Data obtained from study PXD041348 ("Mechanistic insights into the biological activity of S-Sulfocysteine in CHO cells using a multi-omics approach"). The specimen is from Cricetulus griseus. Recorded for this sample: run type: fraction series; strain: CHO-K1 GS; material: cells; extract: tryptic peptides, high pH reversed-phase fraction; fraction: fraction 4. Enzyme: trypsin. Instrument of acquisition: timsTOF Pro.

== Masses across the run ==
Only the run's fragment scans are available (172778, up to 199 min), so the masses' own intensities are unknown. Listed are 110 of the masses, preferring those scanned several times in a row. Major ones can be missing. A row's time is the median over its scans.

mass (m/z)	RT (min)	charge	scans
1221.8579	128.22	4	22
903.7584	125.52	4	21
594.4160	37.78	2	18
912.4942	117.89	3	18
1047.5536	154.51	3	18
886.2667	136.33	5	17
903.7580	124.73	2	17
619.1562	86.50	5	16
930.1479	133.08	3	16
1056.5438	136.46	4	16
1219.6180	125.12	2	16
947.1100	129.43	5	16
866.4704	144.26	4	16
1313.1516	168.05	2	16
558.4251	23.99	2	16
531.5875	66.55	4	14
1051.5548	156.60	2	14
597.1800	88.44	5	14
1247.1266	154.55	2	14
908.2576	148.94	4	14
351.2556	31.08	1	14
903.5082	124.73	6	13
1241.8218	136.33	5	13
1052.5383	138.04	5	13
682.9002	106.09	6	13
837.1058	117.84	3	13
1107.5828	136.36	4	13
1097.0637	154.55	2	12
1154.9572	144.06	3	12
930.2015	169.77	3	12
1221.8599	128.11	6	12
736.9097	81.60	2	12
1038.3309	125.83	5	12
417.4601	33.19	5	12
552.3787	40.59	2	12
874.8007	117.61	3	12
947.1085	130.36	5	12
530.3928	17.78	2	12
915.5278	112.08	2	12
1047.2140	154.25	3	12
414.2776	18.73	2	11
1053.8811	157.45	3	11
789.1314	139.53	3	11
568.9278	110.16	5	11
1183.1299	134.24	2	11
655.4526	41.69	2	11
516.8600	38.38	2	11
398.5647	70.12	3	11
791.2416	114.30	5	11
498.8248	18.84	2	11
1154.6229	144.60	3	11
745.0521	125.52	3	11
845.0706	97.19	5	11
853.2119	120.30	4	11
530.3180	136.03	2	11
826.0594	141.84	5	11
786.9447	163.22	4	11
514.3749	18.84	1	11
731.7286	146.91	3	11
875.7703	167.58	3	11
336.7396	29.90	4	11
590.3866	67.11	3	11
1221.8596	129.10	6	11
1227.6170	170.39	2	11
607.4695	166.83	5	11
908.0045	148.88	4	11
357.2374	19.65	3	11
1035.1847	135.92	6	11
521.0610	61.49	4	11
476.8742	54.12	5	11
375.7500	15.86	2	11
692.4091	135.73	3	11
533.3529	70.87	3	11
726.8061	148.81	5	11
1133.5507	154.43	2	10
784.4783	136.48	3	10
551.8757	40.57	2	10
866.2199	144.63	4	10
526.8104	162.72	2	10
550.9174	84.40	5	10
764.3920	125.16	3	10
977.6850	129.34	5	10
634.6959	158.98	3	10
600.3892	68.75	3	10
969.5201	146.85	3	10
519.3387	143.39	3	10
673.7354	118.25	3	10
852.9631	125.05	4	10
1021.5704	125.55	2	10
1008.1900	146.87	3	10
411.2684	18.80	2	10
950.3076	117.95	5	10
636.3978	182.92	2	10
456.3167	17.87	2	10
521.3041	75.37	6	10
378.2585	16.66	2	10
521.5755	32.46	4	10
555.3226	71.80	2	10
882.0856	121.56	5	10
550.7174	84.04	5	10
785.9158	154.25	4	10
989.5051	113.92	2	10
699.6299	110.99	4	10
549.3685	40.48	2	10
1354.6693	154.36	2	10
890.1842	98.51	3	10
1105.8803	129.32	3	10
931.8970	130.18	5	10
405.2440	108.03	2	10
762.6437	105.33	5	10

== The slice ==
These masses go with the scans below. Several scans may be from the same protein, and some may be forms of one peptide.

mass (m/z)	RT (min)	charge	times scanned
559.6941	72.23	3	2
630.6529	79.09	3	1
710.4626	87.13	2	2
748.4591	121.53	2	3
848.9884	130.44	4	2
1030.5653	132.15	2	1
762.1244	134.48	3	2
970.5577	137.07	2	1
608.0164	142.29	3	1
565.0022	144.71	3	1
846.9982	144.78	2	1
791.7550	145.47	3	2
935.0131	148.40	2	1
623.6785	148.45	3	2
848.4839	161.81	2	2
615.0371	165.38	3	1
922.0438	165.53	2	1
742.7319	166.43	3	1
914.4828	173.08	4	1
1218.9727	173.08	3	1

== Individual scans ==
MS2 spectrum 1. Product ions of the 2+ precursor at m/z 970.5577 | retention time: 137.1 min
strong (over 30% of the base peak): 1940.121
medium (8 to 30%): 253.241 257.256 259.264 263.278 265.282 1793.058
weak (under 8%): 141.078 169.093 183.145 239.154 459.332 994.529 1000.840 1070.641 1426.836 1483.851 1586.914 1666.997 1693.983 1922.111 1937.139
Annotation: 994.529 b_5, 1426.836 b_6 +K[TMTpro], 1483.851 b_7 +G, 1693.983 b_9 +PI, 1793.058 b_10 +V, 1940.121 parent
Likeliest peptide: [TMTpro]-FWIQDK[TMTpro]GPIVE [highly likely]

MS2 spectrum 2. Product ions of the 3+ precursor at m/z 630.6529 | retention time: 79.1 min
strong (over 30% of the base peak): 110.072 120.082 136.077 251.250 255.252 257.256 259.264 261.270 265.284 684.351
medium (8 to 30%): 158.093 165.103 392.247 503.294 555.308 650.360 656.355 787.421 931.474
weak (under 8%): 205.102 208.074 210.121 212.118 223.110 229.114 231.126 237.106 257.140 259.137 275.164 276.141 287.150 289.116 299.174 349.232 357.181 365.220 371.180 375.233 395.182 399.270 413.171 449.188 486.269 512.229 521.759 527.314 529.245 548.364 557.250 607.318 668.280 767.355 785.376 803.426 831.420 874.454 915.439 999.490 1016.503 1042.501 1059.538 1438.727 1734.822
Annotation: 375.233 y_3 +VTR, 503.294 y_4 +Q, 650.360 y_5 +F, 787.421 y_6 +H, 874.454 y_7 +S, 931.474 y_8 +G, 1059.538 y_9 +Q, 392.247 b_1 +[TMTpro]-S, 555.308 b_2 +Y, 684.351 b_3 +E, 831.420 b_4 +F, 1016.503 b_6 +QG, 158.093 y_1-NH3, 259.137 y_2-NH3, 486.269 y_4-NH3, 1042.501 y_9-NH3, 521.759 y_9-NH3 2+, 527.314 a_2, 656.355 a_3, 803.426 a_4, 110.072 imm. H, 120.082 imm. F, 136.077 imm. Y
Likeliest peptide: [TMTpro]-SYEFQGSHFQVTR [almost certain]

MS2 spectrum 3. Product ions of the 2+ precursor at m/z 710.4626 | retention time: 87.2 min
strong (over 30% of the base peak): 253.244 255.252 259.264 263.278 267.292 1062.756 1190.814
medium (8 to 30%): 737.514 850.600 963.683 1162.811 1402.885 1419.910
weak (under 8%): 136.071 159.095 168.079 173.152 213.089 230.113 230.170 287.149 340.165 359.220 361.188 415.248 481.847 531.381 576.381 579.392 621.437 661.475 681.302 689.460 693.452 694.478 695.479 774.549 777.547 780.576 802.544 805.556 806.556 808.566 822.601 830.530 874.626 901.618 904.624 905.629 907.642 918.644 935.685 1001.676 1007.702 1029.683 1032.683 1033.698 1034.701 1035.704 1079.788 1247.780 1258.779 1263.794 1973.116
Annotation: 230.113 y_2 +PN, 737.514 b_1 +[TMTpro]-K[TMTpro], 850.600 b_2 +L, 963.683 b_3 +I, 1062.756 b_4 +V, 1190.814 b_5 +Q, 213.089 y_2-NH3, 822.601 a_2, 935.685 a_3, 1162.811 a_5, 1419.910 parent
Likeliest peptide: [TMTpro]-K[TMTpro]LIVQPN [highly likely]

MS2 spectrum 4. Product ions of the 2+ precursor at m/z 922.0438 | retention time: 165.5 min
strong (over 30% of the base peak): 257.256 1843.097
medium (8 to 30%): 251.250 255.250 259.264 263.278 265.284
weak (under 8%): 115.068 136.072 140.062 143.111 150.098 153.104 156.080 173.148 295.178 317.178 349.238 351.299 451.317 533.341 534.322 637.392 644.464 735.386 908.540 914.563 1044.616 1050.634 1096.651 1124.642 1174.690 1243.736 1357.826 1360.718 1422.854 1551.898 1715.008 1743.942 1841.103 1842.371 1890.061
Annotation: 451.317 y_1 +K[TMTpro], 637.392 y_2 +W, 908.540 y_5 +SAL, 1843.097 parent
Likeliest peptide: [TMTpro]-IDVVGFSALWK[TMTpro] [highly likely]

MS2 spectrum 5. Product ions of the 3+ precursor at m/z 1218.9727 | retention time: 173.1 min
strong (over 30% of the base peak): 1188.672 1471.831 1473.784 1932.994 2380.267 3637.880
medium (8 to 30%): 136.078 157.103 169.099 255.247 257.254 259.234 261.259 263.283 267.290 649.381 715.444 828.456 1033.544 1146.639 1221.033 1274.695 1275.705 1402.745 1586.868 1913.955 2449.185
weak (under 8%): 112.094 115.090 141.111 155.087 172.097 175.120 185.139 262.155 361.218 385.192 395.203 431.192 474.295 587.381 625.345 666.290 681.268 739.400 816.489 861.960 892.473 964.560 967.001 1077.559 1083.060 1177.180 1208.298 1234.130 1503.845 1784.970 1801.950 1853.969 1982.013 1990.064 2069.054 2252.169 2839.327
Annotation: 175.120 y_1 +R, 262.155 y_2 +S, 361.218 y_3 +V, 474.295 y_4 +L, 587.381 y_5 +L, 715.444 y_6 +Q, 816.489 y_7 +T, 1188.672 y_10 +PQF, 1275.705 y_11 +S, 861.960 y_15 2+, 1853.969 y_16 +M, 1982.013 y_17 +Q, 2069.054 y_18 +S, 649.381 b_4, 1033.544 b_8, 1146.639 b_9 +L, 1274.695 b_10 +Q, 1402.745 b_11 +Q, 1473.784 b_12 +A, 1586.868 b_13 +L, 1801.950 b_15 +SQ, 1932.994 b_16 +M, 1083.060 y_19-NH3 2+, 136.078 imm. Y
Likeliest peptide: [TMTpro]-SGSISPAELQQALSQMGYNLSPQFTQLLVSR [almost certain]

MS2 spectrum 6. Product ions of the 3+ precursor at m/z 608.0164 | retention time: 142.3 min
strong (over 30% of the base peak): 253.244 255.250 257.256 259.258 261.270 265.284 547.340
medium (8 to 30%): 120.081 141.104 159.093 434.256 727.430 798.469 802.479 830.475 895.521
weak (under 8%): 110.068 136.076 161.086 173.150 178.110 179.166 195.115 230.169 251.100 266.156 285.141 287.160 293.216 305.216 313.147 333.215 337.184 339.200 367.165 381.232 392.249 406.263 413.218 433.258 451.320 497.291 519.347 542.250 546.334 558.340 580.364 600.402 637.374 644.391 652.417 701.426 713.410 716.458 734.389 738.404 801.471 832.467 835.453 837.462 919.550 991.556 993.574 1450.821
Annotation: 451.320 y_1 +K[TMTpro], 580.364 y_2 +E, 727.430 y_3 +F, 798.469 y_4 +A, 895.521 y_5 +P, 434.256 b_1 +[TMTpro]-E, 547.340 b_2 +L, 644.391 b_3 +P, 830.475 b_4 +W, 406.263 a_1, 519.347 a_2, 802.479 a_4, 413.218 internal-PPAF, 120.081 imm. F, 159.093 imm. W, 305.216 whole tag
Likeliest peptide: [TMTpro]-ELPWPPAFEK[TMTpro] [almost certain]

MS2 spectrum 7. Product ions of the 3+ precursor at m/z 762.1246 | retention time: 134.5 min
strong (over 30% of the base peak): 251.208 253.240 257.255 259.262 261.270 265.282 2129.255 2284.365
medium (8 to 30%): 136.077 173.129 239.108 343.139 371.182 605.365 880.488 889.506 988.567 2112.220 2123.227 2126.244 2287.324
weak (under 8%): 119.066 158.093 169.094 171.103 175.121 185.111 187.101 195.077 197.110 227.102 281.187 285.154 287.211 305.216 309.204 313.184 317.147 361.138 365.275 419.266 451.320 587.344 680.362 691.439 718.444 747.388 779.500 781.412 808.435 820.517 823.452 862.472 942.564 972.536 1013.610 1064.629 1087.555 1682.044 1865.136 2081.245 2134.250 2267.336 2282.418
Annotation: 175.121 y_1 +R, 779.500 y_4 +ATK[TMTpro], 942.564 y_5 +Y, 1013.610 y_6 +A, 605.365 b_3 +[TMTpro]-NVS, 718.444 b_4 +L, 889.506 b_6 +GN, 988.567 b_7 +V, 158.093 y_1-NH3, 691.439 y_3-NH3, 587.344 b_3-H2O, 2284.365 parent, 136.077 imm. Y, 305.216 whole tag
Likeliest peptide: [TMTpro]-NVSLGNVLAVAYATK[TMTpro]R [highly likely]

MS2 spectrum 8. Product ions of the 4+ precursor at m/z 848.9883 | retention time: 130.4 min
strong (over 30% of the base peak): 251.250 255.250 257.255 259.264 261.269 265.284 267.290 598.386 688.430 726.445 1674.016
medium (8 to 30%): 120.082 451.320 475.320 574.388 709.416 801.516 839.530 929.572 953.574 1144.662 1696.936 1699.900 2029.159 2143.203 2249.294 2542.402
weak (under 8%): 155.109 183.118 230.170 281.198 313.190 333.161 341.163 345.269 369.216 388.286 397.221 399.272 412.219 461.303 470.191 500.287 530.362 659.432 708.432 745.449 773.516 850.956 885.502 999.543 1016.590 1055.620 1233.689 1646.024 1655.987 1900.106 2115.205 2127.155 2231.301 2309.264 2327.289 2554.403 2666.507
Annotation: 451.320 y_1 +K[TMTpro], 598.386 y_2 +F, 726.445 y_3 +Q, 839.530 y_4 +I, 953.574 y_5 +N, 2249.294 y_14, 475.320 b_2 +[TMTpro]-GL, 574.388 b_3 +V, 688.430 b_4 +N, 801.516 b_5 +L, 929.572 b_6 +Q, 1144.662 b_9 +SGA, 1674.016 b_11 +PK[TMTpro], 1900.106 b_13 +PE, 2029.159 b_14 +E, 2143.203 b_15 +N, 2327.289 b_17 +PS, 2554.403 b_19 +LN, 708.432 y_3-H2O, 709.416 y_3-NH3, 1055.620 b_8-H2O, 2309.264 b_17-H2O, 773.516 a_5, 1646.024 a_11, 2115.205 a_15, 412.219 internal-NPSL, 470.191 internal-PEEN, 885.502 internal-PK[TMTpro]PEE, 999.543 internal-PK[TMTpro]PEEN, 120.082 imm. F
Likeliest peptide: [TMTpro]-GLVNLQSGAPK[TMTpro]PEENPSLNIQFK[TMTpro] [almost certain]

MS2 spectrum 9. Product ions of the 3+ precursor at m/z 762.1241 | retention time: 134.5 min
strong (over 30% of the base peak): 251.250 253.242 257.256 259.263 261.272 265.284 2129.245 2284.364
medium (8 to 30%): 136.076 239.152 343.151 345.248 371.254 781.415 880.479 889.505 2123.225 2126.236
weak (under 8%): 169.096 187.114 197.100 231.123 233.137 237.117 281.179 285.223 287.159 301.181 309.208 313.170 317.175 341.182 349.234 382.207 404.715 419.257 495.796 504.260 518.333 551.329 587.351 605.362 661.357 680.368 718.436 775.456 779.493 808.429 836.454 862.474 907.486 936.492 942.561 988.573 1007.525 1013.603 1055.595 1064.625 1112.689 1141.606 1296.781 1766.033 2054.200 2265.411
The same precursor as scan 7 and at about the same time. Shared peaks include scan 7's b_3, b_4, b_6, b_7, y_4, y_5 and y_6.
Annotation: 779.493 y_4, 942.561 y_5 +Y, 1013.603 y_6 +A, 1112.689 y_7 +V, 1296.781 y_9 +LA, 419.257 b_1 +[TMTpro]-N, 518.333 b_2 +V, 605.362 b_3 +S, 718.436 b_4 +L, 775.456 b_5 +G, 889.505 b_6 +N, 988.573 b_7 +V, 587.351 b_3-H2O, 2284.364 parent, 136.076 imm. Y
Likeliest peptide: [TMTpro]-NVSLGNVLAVAYATK[TMTpro]R [highly likely]

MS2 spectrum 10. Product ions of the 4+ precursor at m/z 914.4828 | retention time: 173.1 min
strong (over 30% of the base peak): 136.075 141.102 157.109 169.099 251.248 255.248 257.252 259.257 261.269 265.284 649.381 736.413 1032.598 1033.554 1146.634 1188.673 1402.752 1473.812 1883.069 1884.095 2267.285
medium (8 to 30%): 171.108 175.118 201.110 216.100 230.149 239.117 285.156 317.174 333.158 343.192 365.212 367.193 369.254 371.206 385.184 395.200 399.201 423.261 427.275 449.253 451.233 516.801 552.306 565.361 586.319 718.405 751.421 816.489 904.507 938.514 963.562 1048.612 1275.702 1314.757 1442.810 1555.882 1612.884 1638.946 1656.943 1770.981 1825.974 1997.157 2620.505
The same neutral mass as scan 5, at another charge and at about the same time. Recurring here: scan 5's b_8, b_9, b_11, b_12, y_1, y_7, y_10 and y_11.
Annotation: 175.118 y_1 +R, 816.489 y_7, 963.562 y_8 +F, 1188.673 y_10 +PQ, 1275.702 y_11 +S, 649.381 b_4, 736.413 b_5 +S, 904.507 b_7 +PA, 1033.554 b_8 +E, 1146.634 b_9 +L, 1402.752 b_11 +QQ, 1473.812 b_12 +A, 157.109 y_1-H2O, 586.319 y_10-NH3 2+, 718.405 b_5-H2O, 136.075 imm. Y
Likeliest peptide: [TMTpro]-SGSISPAELQQALSQMGYNLSPQFTQLLVSR [highly likely]

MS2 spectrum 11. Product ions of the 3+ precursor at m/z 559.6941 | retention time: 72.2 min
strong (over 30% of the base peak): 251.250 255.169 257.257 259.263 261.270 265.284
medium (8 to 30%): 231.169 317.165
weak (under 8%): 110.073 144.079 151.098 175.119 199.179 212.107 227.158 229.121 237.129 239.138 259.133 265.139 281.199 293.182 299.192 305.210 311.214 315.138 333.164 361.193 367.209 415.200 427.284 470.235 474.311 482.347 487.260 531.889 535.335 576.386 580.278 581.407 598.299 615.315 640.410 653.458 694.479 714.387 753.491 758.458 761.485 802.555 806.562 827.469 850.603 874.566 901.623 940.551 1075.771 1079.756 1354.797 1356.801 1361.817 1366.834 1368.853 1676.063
Annotation: 175.119 y_1 +R, 487.260 y_4 +PNT, 615.315 y_5 +Q, 714.387 y_6 +V, 827.469 y_7 +I, 940.551 y_8 +L, 850.603 b_2 +[TMTpro]-K[TMTpro]L, 482.347 b_3 2+ +I, 531.889 b_4 2+ +V, 470.235 y_4-NH3, 598.299 y_5-NH3
Likeliest peptide: [TMTpro]-K[TMTpro]LIVQPNTR [highly likely]

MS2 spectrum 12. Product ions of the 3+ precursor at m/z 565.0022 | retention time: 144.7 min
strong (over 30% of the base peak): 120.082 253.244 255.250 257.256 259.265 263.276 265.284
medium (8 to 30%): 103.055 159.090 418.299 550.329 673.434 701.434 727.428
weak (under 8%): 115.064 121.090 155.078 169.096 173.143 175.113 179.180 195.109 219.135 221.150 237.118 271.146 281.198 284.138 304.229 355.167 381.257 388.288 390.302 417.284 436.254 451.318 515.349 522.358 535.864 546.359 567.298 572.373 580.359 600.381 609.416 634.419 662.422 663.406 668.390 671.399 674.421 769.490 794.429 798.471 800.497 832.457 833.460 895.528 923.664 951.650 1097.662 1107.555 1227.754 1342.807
Against scan 6, the neutral mass is about 129.04 Da lighter. Recurring here: that scan's y_1, y_2 and y_3. Moved by the same mass: that scan's b_2 to 418.299 (b_1 here), b_3 to 515.349 (b_2 here), b_4 to 701.434 (b_3 here).
Annotation: 451.318 y_1 +K[TMTpro], 580.359 y_2 +E, 727.428 y_3 +F, 418.299 b_1 +[TMTpro]-L, 515.349 b_2 +P, 701.434 b_3 +W, 798.471 b_4 +P, 895.528 b_5 +P, 390.302 a_1, 673.434 a_3, 120.082 imm. F, 159.090 imm. W
Likeliest peptide: [TMTpro]-LPWPPAFEK[TMTpro] [highly likely]

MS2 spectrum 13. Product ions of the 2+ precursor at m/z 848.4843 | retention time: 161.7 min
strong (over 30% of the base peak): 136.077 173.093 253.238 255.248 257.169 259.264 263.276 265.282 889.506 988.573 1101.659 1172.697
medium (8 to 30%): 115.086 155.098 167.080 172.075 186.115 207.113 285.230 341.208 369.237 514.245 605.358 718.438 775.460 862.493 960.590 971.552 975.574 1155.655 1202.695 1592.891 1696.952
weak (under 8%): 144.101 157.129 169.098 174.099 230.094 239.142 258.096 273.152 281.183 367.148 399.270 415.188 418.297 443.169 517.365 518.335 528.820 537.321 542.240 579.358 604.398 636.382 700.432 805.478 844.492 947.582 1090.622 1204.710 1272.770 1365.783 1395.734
Relative to scan 9, the neutral mass is about 588.40 Da lighter. Recurring here: scan 9's b_3, b_4, b_5, b_6 and b_7.
Annotation: 605.358 b_3 +[TMTpro]-NVS, 718.438 b_4 +L, 775.460 b_5 +G, 889.506 b_6 +N, 988.573 b_7 +V, 1101.659 b_8 +L, 1172.697 b_9 +A, 173.093 y_2-H2O, 700.432 b_4-H2O, 971.552 b_7-NH3, 136.077 imm. Y
Likeliest peptide: [TMTpro]-NVSLGNVLAVAYAT [almost certain]

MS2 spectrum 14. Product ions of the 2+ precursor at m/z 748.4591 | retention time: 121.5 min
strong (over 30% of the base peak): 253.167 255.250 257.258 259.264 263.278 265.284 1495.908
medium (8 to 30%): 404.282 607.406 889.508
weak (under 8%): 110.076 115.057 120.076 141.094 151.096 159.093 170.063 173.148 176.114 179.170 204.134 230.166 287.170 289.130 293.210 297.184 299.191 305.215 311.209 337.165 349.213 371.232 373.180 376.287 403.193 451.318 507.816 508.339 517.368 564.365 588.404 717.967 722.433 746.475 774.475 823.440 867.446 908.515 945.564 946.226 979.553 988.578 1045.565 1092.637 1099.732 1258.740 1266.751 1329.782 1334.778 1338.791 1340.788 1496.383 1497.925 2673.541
Annotation: 451.318 y_1 +K[TMTpro], 508.339 y_2 +G, 607.406 y_3 +V, 722.433 y_4 +D, 908.515 y_5 +W, 979.553 y_6 +A, 1092.637 y_7 +L, 404.282 b_1 +[TMTpro]-V, 517.368 b_2 +L, 588.404 b_3 +A, 774.475 b_4 +W, 889.508 b_5 +D, 988.578 b_6 +V, 376.287 a_1, 1495.908 parent, 159.093 imm. W, 305.215 whole tag
Likeliest peptide: [TMTpro]-VLAWDVGK[TMTpro] [highly likely]

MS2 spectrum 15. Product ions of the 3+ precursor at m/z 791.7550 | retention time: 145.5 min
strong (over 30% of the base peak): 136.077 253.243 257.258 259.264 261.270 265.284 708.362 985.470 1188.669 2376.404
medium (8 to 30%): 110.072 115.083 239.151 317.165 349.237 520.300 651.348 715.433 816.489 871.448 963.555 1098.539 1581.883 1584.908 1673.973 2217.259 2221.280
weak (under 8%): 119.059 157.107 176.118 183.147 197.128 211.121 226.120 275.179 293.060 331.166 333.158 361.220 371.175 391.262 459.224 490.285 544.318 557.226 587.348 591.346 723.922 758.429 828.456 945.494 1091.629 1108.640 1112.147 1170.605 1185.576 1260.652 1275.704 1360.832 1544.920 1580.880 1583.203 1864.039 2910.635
Against scan 5, this peptide measures about 1281.65 Da lighter. The peaks in common include that scan's y_3, y_6, y_7, y_10 and y_11. Moved by the same mass: scan 5's b_15 to 520.300 (b_2 here), b_16 to 651.348 (b_3 here).
Annotation: 361.220 y_3 +VSR, 715.433 y_6 +QLL, 816.489 y_7 +T, 963.555 y_8 +F, 1091.629 y_9 +Q, 1188.669 y_10 +P, 1275.704 y_11 +S, 520.300 b_2 +[TMTpro]-SQ, 651.348 b_3 +M, 708.362 b_4 +G, 985.470 b_6 +YN, 1098.539 b_7 +L, 1185.576 b_8 +S, 157.107 y_1-H2O, 136.077 imm. Y
Likeliest peptide: [TMTpro]-SQMGYNLSPQFTQLLVSR [almost certain]

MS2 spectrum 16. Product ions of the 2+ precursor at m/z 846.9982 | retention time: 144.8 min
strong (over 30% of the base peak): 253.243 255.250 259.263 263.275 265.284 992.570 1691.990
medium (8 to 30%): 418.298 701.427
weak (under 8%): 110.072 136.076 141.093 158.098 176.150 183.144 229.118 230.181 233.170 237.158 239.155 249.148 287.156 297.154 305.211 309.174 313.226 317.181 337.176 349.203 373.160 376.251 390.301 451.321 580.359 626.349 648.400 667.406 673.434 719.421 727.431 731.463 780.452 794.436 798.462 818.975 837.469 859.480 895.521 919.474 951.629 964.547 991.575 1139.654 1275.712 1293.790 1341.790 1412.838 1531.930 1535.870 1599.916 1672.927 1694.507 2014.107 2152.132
The same neutral mass as scan 12, in a different charge state and at about the same time. Shared peaks include that scan's b_1, b_3, b_5, y_1, y_2 and y_3.
Annotation: 451.321 y_1 +K[TMTpro], 580.359 y_2 +E, 727.431 y_3 +F, 798.462 y_4 +A, 992.570 y_6 +PP, 1275.712 y_8 +PW, 418.298 b_1 +[TMTpro]-L, 701.427 b_3 +PW, 895.521 b_5 +PP, 780.452 y_4-H2O, 390.301 a_1, 673.434 a_3, 305.211 whole tag
Likeliest peptide: [TMTpro]-LPWPPAFEK[TMTpro] [more likely than not]

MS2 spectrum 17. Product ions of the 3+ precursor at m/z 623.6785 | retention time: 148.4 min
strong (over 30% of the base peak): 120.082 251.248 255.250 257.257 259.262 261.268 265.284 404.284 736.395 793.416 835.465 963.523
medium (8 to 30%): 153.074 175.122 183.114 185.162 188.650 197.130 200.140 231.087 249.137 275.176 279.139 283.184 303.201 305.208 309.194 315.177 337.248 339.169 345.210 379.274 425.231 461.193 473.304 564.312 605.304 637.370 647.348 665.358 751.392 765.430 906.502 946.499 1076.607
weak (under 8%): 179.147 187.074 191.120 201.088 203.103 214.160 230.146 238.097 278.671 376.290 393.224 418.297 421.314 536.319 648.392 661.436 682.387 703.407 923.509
Annotation: 393.224 y_3 +AFR, 736.395 y_6 +LTE, 835.465 y_7 +V, 963.523 y_8 +Q, 1076.607 y_9 +L, 404.284 b_1 +[TMTpro]-V, 564.312 b_2 +C[Carbamidomethyl], 665.358 b_3 +T, 793.416 b_4 +Q, 906.502 b_5 +L, 605.304 y_5-H2O, 946.499 y_8-NH3, 647.348 b_3-H2O, 376.290 a_1, 536.319 a_2, 637.370 a_3, 120.082 imm. F
Likeliest peptide: [TMTpro]-VC[Carbamidomethyl]TQLQVLTEAFR [almost certain]

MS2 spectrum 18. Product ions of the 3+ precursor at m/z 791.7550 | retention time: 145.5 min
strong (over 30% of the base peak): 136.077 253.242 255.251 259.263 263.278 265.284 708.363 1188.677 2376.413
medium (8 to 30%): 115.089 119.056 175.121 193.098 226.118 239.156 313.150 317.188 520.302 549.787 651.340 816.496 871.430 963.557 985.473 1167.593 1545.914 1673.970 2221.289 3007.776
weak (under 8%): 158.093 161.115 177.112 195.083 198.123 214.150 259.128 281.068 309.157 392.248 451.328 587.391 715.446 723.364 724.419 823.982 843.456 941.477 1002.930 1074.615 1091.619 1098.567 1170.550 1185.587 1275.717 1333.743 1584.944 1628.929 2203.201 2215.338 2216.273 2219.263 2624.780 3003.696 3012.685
The same precursor as scan 15 and at about the same time. The peaks in common include that scan's b_6, b_8, y_6, y_7, y_8, y_9, y_10 and y_11.
Annotation: 175.121 y_1 +R, 587.391 y_5, 715.446 y_6 +Q, 816.496 y_7 +T, 963.557 y_8 +F, 1091.619 y_9 +Q, 1188.677 y_10 +P, 1275.717 y_11 +S, 392.248 b_1 +[TMTpro]-S, 520.302 b_2 +Q, 651.340 b_3 +M, 708.363 b_4 +G, 871.430 b_5 +Y, 985.473 b_6 +N, 1098.567 b_7 +L, 1185.587 b_8 +S, 158.093 y_1-NH3, 1074.615 y_9-NH3, 1167.593 b_8-H2O, 313.150 internal-SPQ, 136.077 imm. Y
Likeliest peptide: [TMTpro]-SQMGYNLSPQFTQLLVSR [almost certain]

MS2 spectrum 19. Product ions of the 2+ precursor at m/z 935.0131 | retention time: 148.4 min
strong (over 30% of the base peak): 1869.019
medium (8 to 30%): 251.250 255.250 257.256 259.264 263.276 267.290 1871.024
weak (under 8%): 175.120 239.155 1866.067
Annotation: 175.120 y_1 +R, 1869.019 parent
Likeliest peptide: [TMTpro]-VC[Carbamidomethyl]TQLQVLTEAFR [about even]

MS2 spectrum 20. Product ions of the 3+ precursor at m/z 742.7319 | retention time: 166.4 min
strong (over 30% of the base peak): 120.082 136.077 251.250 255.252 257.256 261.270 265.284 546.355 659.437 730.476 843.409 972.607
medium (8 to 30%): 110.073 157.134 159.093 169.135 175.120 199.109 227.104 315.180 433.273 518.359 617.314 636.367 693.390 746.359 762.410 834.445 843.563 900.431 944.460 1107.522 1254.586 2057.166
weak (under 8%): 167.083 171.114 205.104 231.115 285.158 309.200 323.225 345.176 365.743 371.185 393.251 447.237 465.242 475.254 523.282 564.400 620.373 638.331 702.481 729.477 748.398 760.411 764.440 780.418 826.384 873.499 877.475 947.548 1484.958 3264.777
Annotation: 175.120 y_1 +R, 617.314 y_5, 746.359 y_6 +E, 843.409 y_7 +P, 944.460 y_8 +T, 1107.522 y_9 +Y, 1254.586 y_10 +F, 433.273 b_2 +[TMTpro]-AG, 546.355 b_3 +L, 659.437 b_4 +L, 730.476 b_5 +A, 843.563 b_6 +L, 972.607 b_7 +E, 826.384 y_7-NH3, 518.359 a_3, 702.481 a_5, 171.114 internal-GL, 199.109 internal-TP, 227.104 internal-PE, 120.082 imm. F, 136.077 imm. Y, 159.093 imm. W
Likeliest peptide: [TMTpro]-AGLLALEFYTPEAANWR [almost certain]

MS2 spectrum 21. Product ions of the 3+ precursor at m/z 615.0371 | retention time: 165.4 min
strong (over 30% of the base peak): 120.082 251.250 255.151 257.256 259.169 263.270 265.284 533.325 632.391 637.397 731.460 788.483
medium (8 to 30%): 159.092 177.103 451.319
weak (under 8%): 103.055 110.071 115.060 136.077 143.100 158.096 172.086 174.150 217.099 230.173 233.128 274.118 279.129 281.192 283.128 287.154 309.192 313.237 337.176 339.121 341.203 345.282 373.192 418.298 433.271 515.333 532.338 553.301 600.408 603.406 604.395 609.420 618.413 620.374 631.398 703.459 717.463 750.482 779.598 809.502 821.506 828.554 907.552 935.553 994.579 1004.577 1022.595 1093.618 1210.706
Annotation: 451.319 y_1 +K[TMTpro], 637.397 y_2 +W, 750.482 y_3 +L, 418.298 b_1 +[TMTpro]-I, 533.325 b_2 +D, 632.391 b_3 +V, 731.460 b_4 +V, 788.483 b_5 +G, 935.553 b_6 +F, 1093.618 b_8 +SA, 620.374 y_2-NH3, 1004.577 b_7-H2O, 604.395 a_3, 907.552 a_6, 120.082 imm. F, 159.092 imm. W
Likeliest peptide: [TMTpro]-IDVVGFSALWK[TMTpro] [almost certain]

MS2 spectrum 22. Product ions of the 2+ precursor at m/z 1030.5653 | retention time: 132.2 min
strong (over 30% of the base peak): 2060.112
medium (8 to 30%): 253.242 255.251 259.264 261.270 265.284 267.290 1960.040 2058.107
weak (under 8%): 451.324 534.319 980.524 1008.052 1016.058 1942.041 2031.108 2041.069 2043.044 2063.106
Annotation: 451.324 y_1 +K[TMTpro], 534.319 b_3 +[TMTpro]-SAA, 2060.112 parent
Likeliest peptide: [TMTpro]-SAAPAMQLDC[Carbamidomethyl]FIK[TMTpro] [about even]

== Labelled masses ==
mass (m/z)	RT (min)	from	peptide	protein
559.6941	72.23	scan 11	[TMTpro]-K[TMTpro]LIVQPNTR	Dipeptidyl peptidase 3 (A0A061IAX6)
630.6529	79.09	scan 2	[TMTpro]-SYEFQGSHFQVTR	Dipeptidyl peptidase 3 (A0A061IAX6)
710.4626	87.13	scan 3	[TMTpro]-K[TMTpro]LIVQPN	Dipeptidyl peptidase 3 (A0A061IAX6)
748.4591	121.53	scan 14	[TMTpro]-VLAWDVGK[TMTpro]	Ap3m1
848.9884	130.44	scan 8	[TMTpro]-GLVNLQSGAPK[TMTpro]PEENPSLNIQFK[TMTpro]	Ap3m1
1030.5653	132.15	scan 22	[TMTpro]-SAAPAMQLDC[Carbamidomethyl]FIK[TMTpro] (uncertain)	Pef1, if the peptide is right
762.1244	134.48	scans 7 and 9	[TMTpro]-NVSLGNVLAVAYATK[TMTpro]R	Dipeptidyl peptidase 3 (A0A061IAX6)
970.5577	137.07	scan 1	[TMTpro]-FWIQDK[TMTpro]GPIVE	Dipeptidyl peptidase 3 (A0A061IAX6)
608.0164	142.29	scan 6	[TMTpro]-ELPWPPAFEK[TMTpro]	Dipeptidyl peptidase 3 (A0A061IAX6)
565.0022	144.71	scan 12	[TMTpro]-LPWPPAFEK[TMTpro]	Dipeptidyl peptidase 3 (A0A061IAX6)
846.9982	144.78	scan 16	[TMTpro]-LPWPPAFEK[TMTpro] (uncertain)	Dipeptidyl peptidase 3 (A0A061IAX6), if the peptide is right
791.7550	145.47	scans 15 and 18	[TMTpro]-SQMGYNLSPQFTQLLVSR	Pef1
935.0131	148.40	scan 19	[TMTpro]-VC[Carbamidomethyl]TQLQVLTEAFR (uncertain)	Pef1, if the peptide is right
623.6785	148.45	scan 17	[TMTpro]-VC[Carbamidomethyl]TQLQVLTEAFR	Pef1
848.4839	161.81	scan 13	[TMTpro]-NVSLGNVLAVAYAT	Dipeptidyl peptidase 3 (A0A061IAX6)
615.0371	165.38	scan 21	[TMTpro]-IDVVGFSALWK[TMTpro]	Pef1
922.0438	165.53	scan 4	[TMTpro]-IDVVGFSALWK[TMTpro]	Pef1
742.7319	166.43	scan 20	[TMTpro]-AGLLALEFYTPEAANWR	Dipeptidyl peptidase 3 (A0A061IAX6)
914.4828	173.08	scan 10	[TMTpro]-SGSISPAELQQALSQMGYNLSPQFTQLLVSR	Pef1
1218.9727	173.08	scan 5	[TMTpro]-SGSISPAELQQALSQMGYNLSPQFTQLLVSR	Pef1

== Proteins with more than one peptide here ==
- Scans 1, 2, 3, 6, 7, 9, 11, 12, 13 and 20: 9 peptides of Dipeptidyl peptidase 3 (H671_3g10129, A0A061IAX6). These scans cover residues 261-273, 324-334, 381-390, 431-446, 574-590 and 695-703 of its 763 residues. Scan 16 may belong here too.
- Scans 4, 5, 10, 15, 17, 18 and 21: 4 peptides of Peflin (Pef1, A0A9J7FEH8). These scans cover residues 179-189, 206-236 and 254-266 of its 292 residues. Scans 19 and 22 may belong here too.
- Scans 8 and 14: 2 peptides of AP-3 complex subunit mu-1 (Ap3m1, A0A9J7HXA4). These scans cover residues 350-357 and 368-390 of its 430 residues.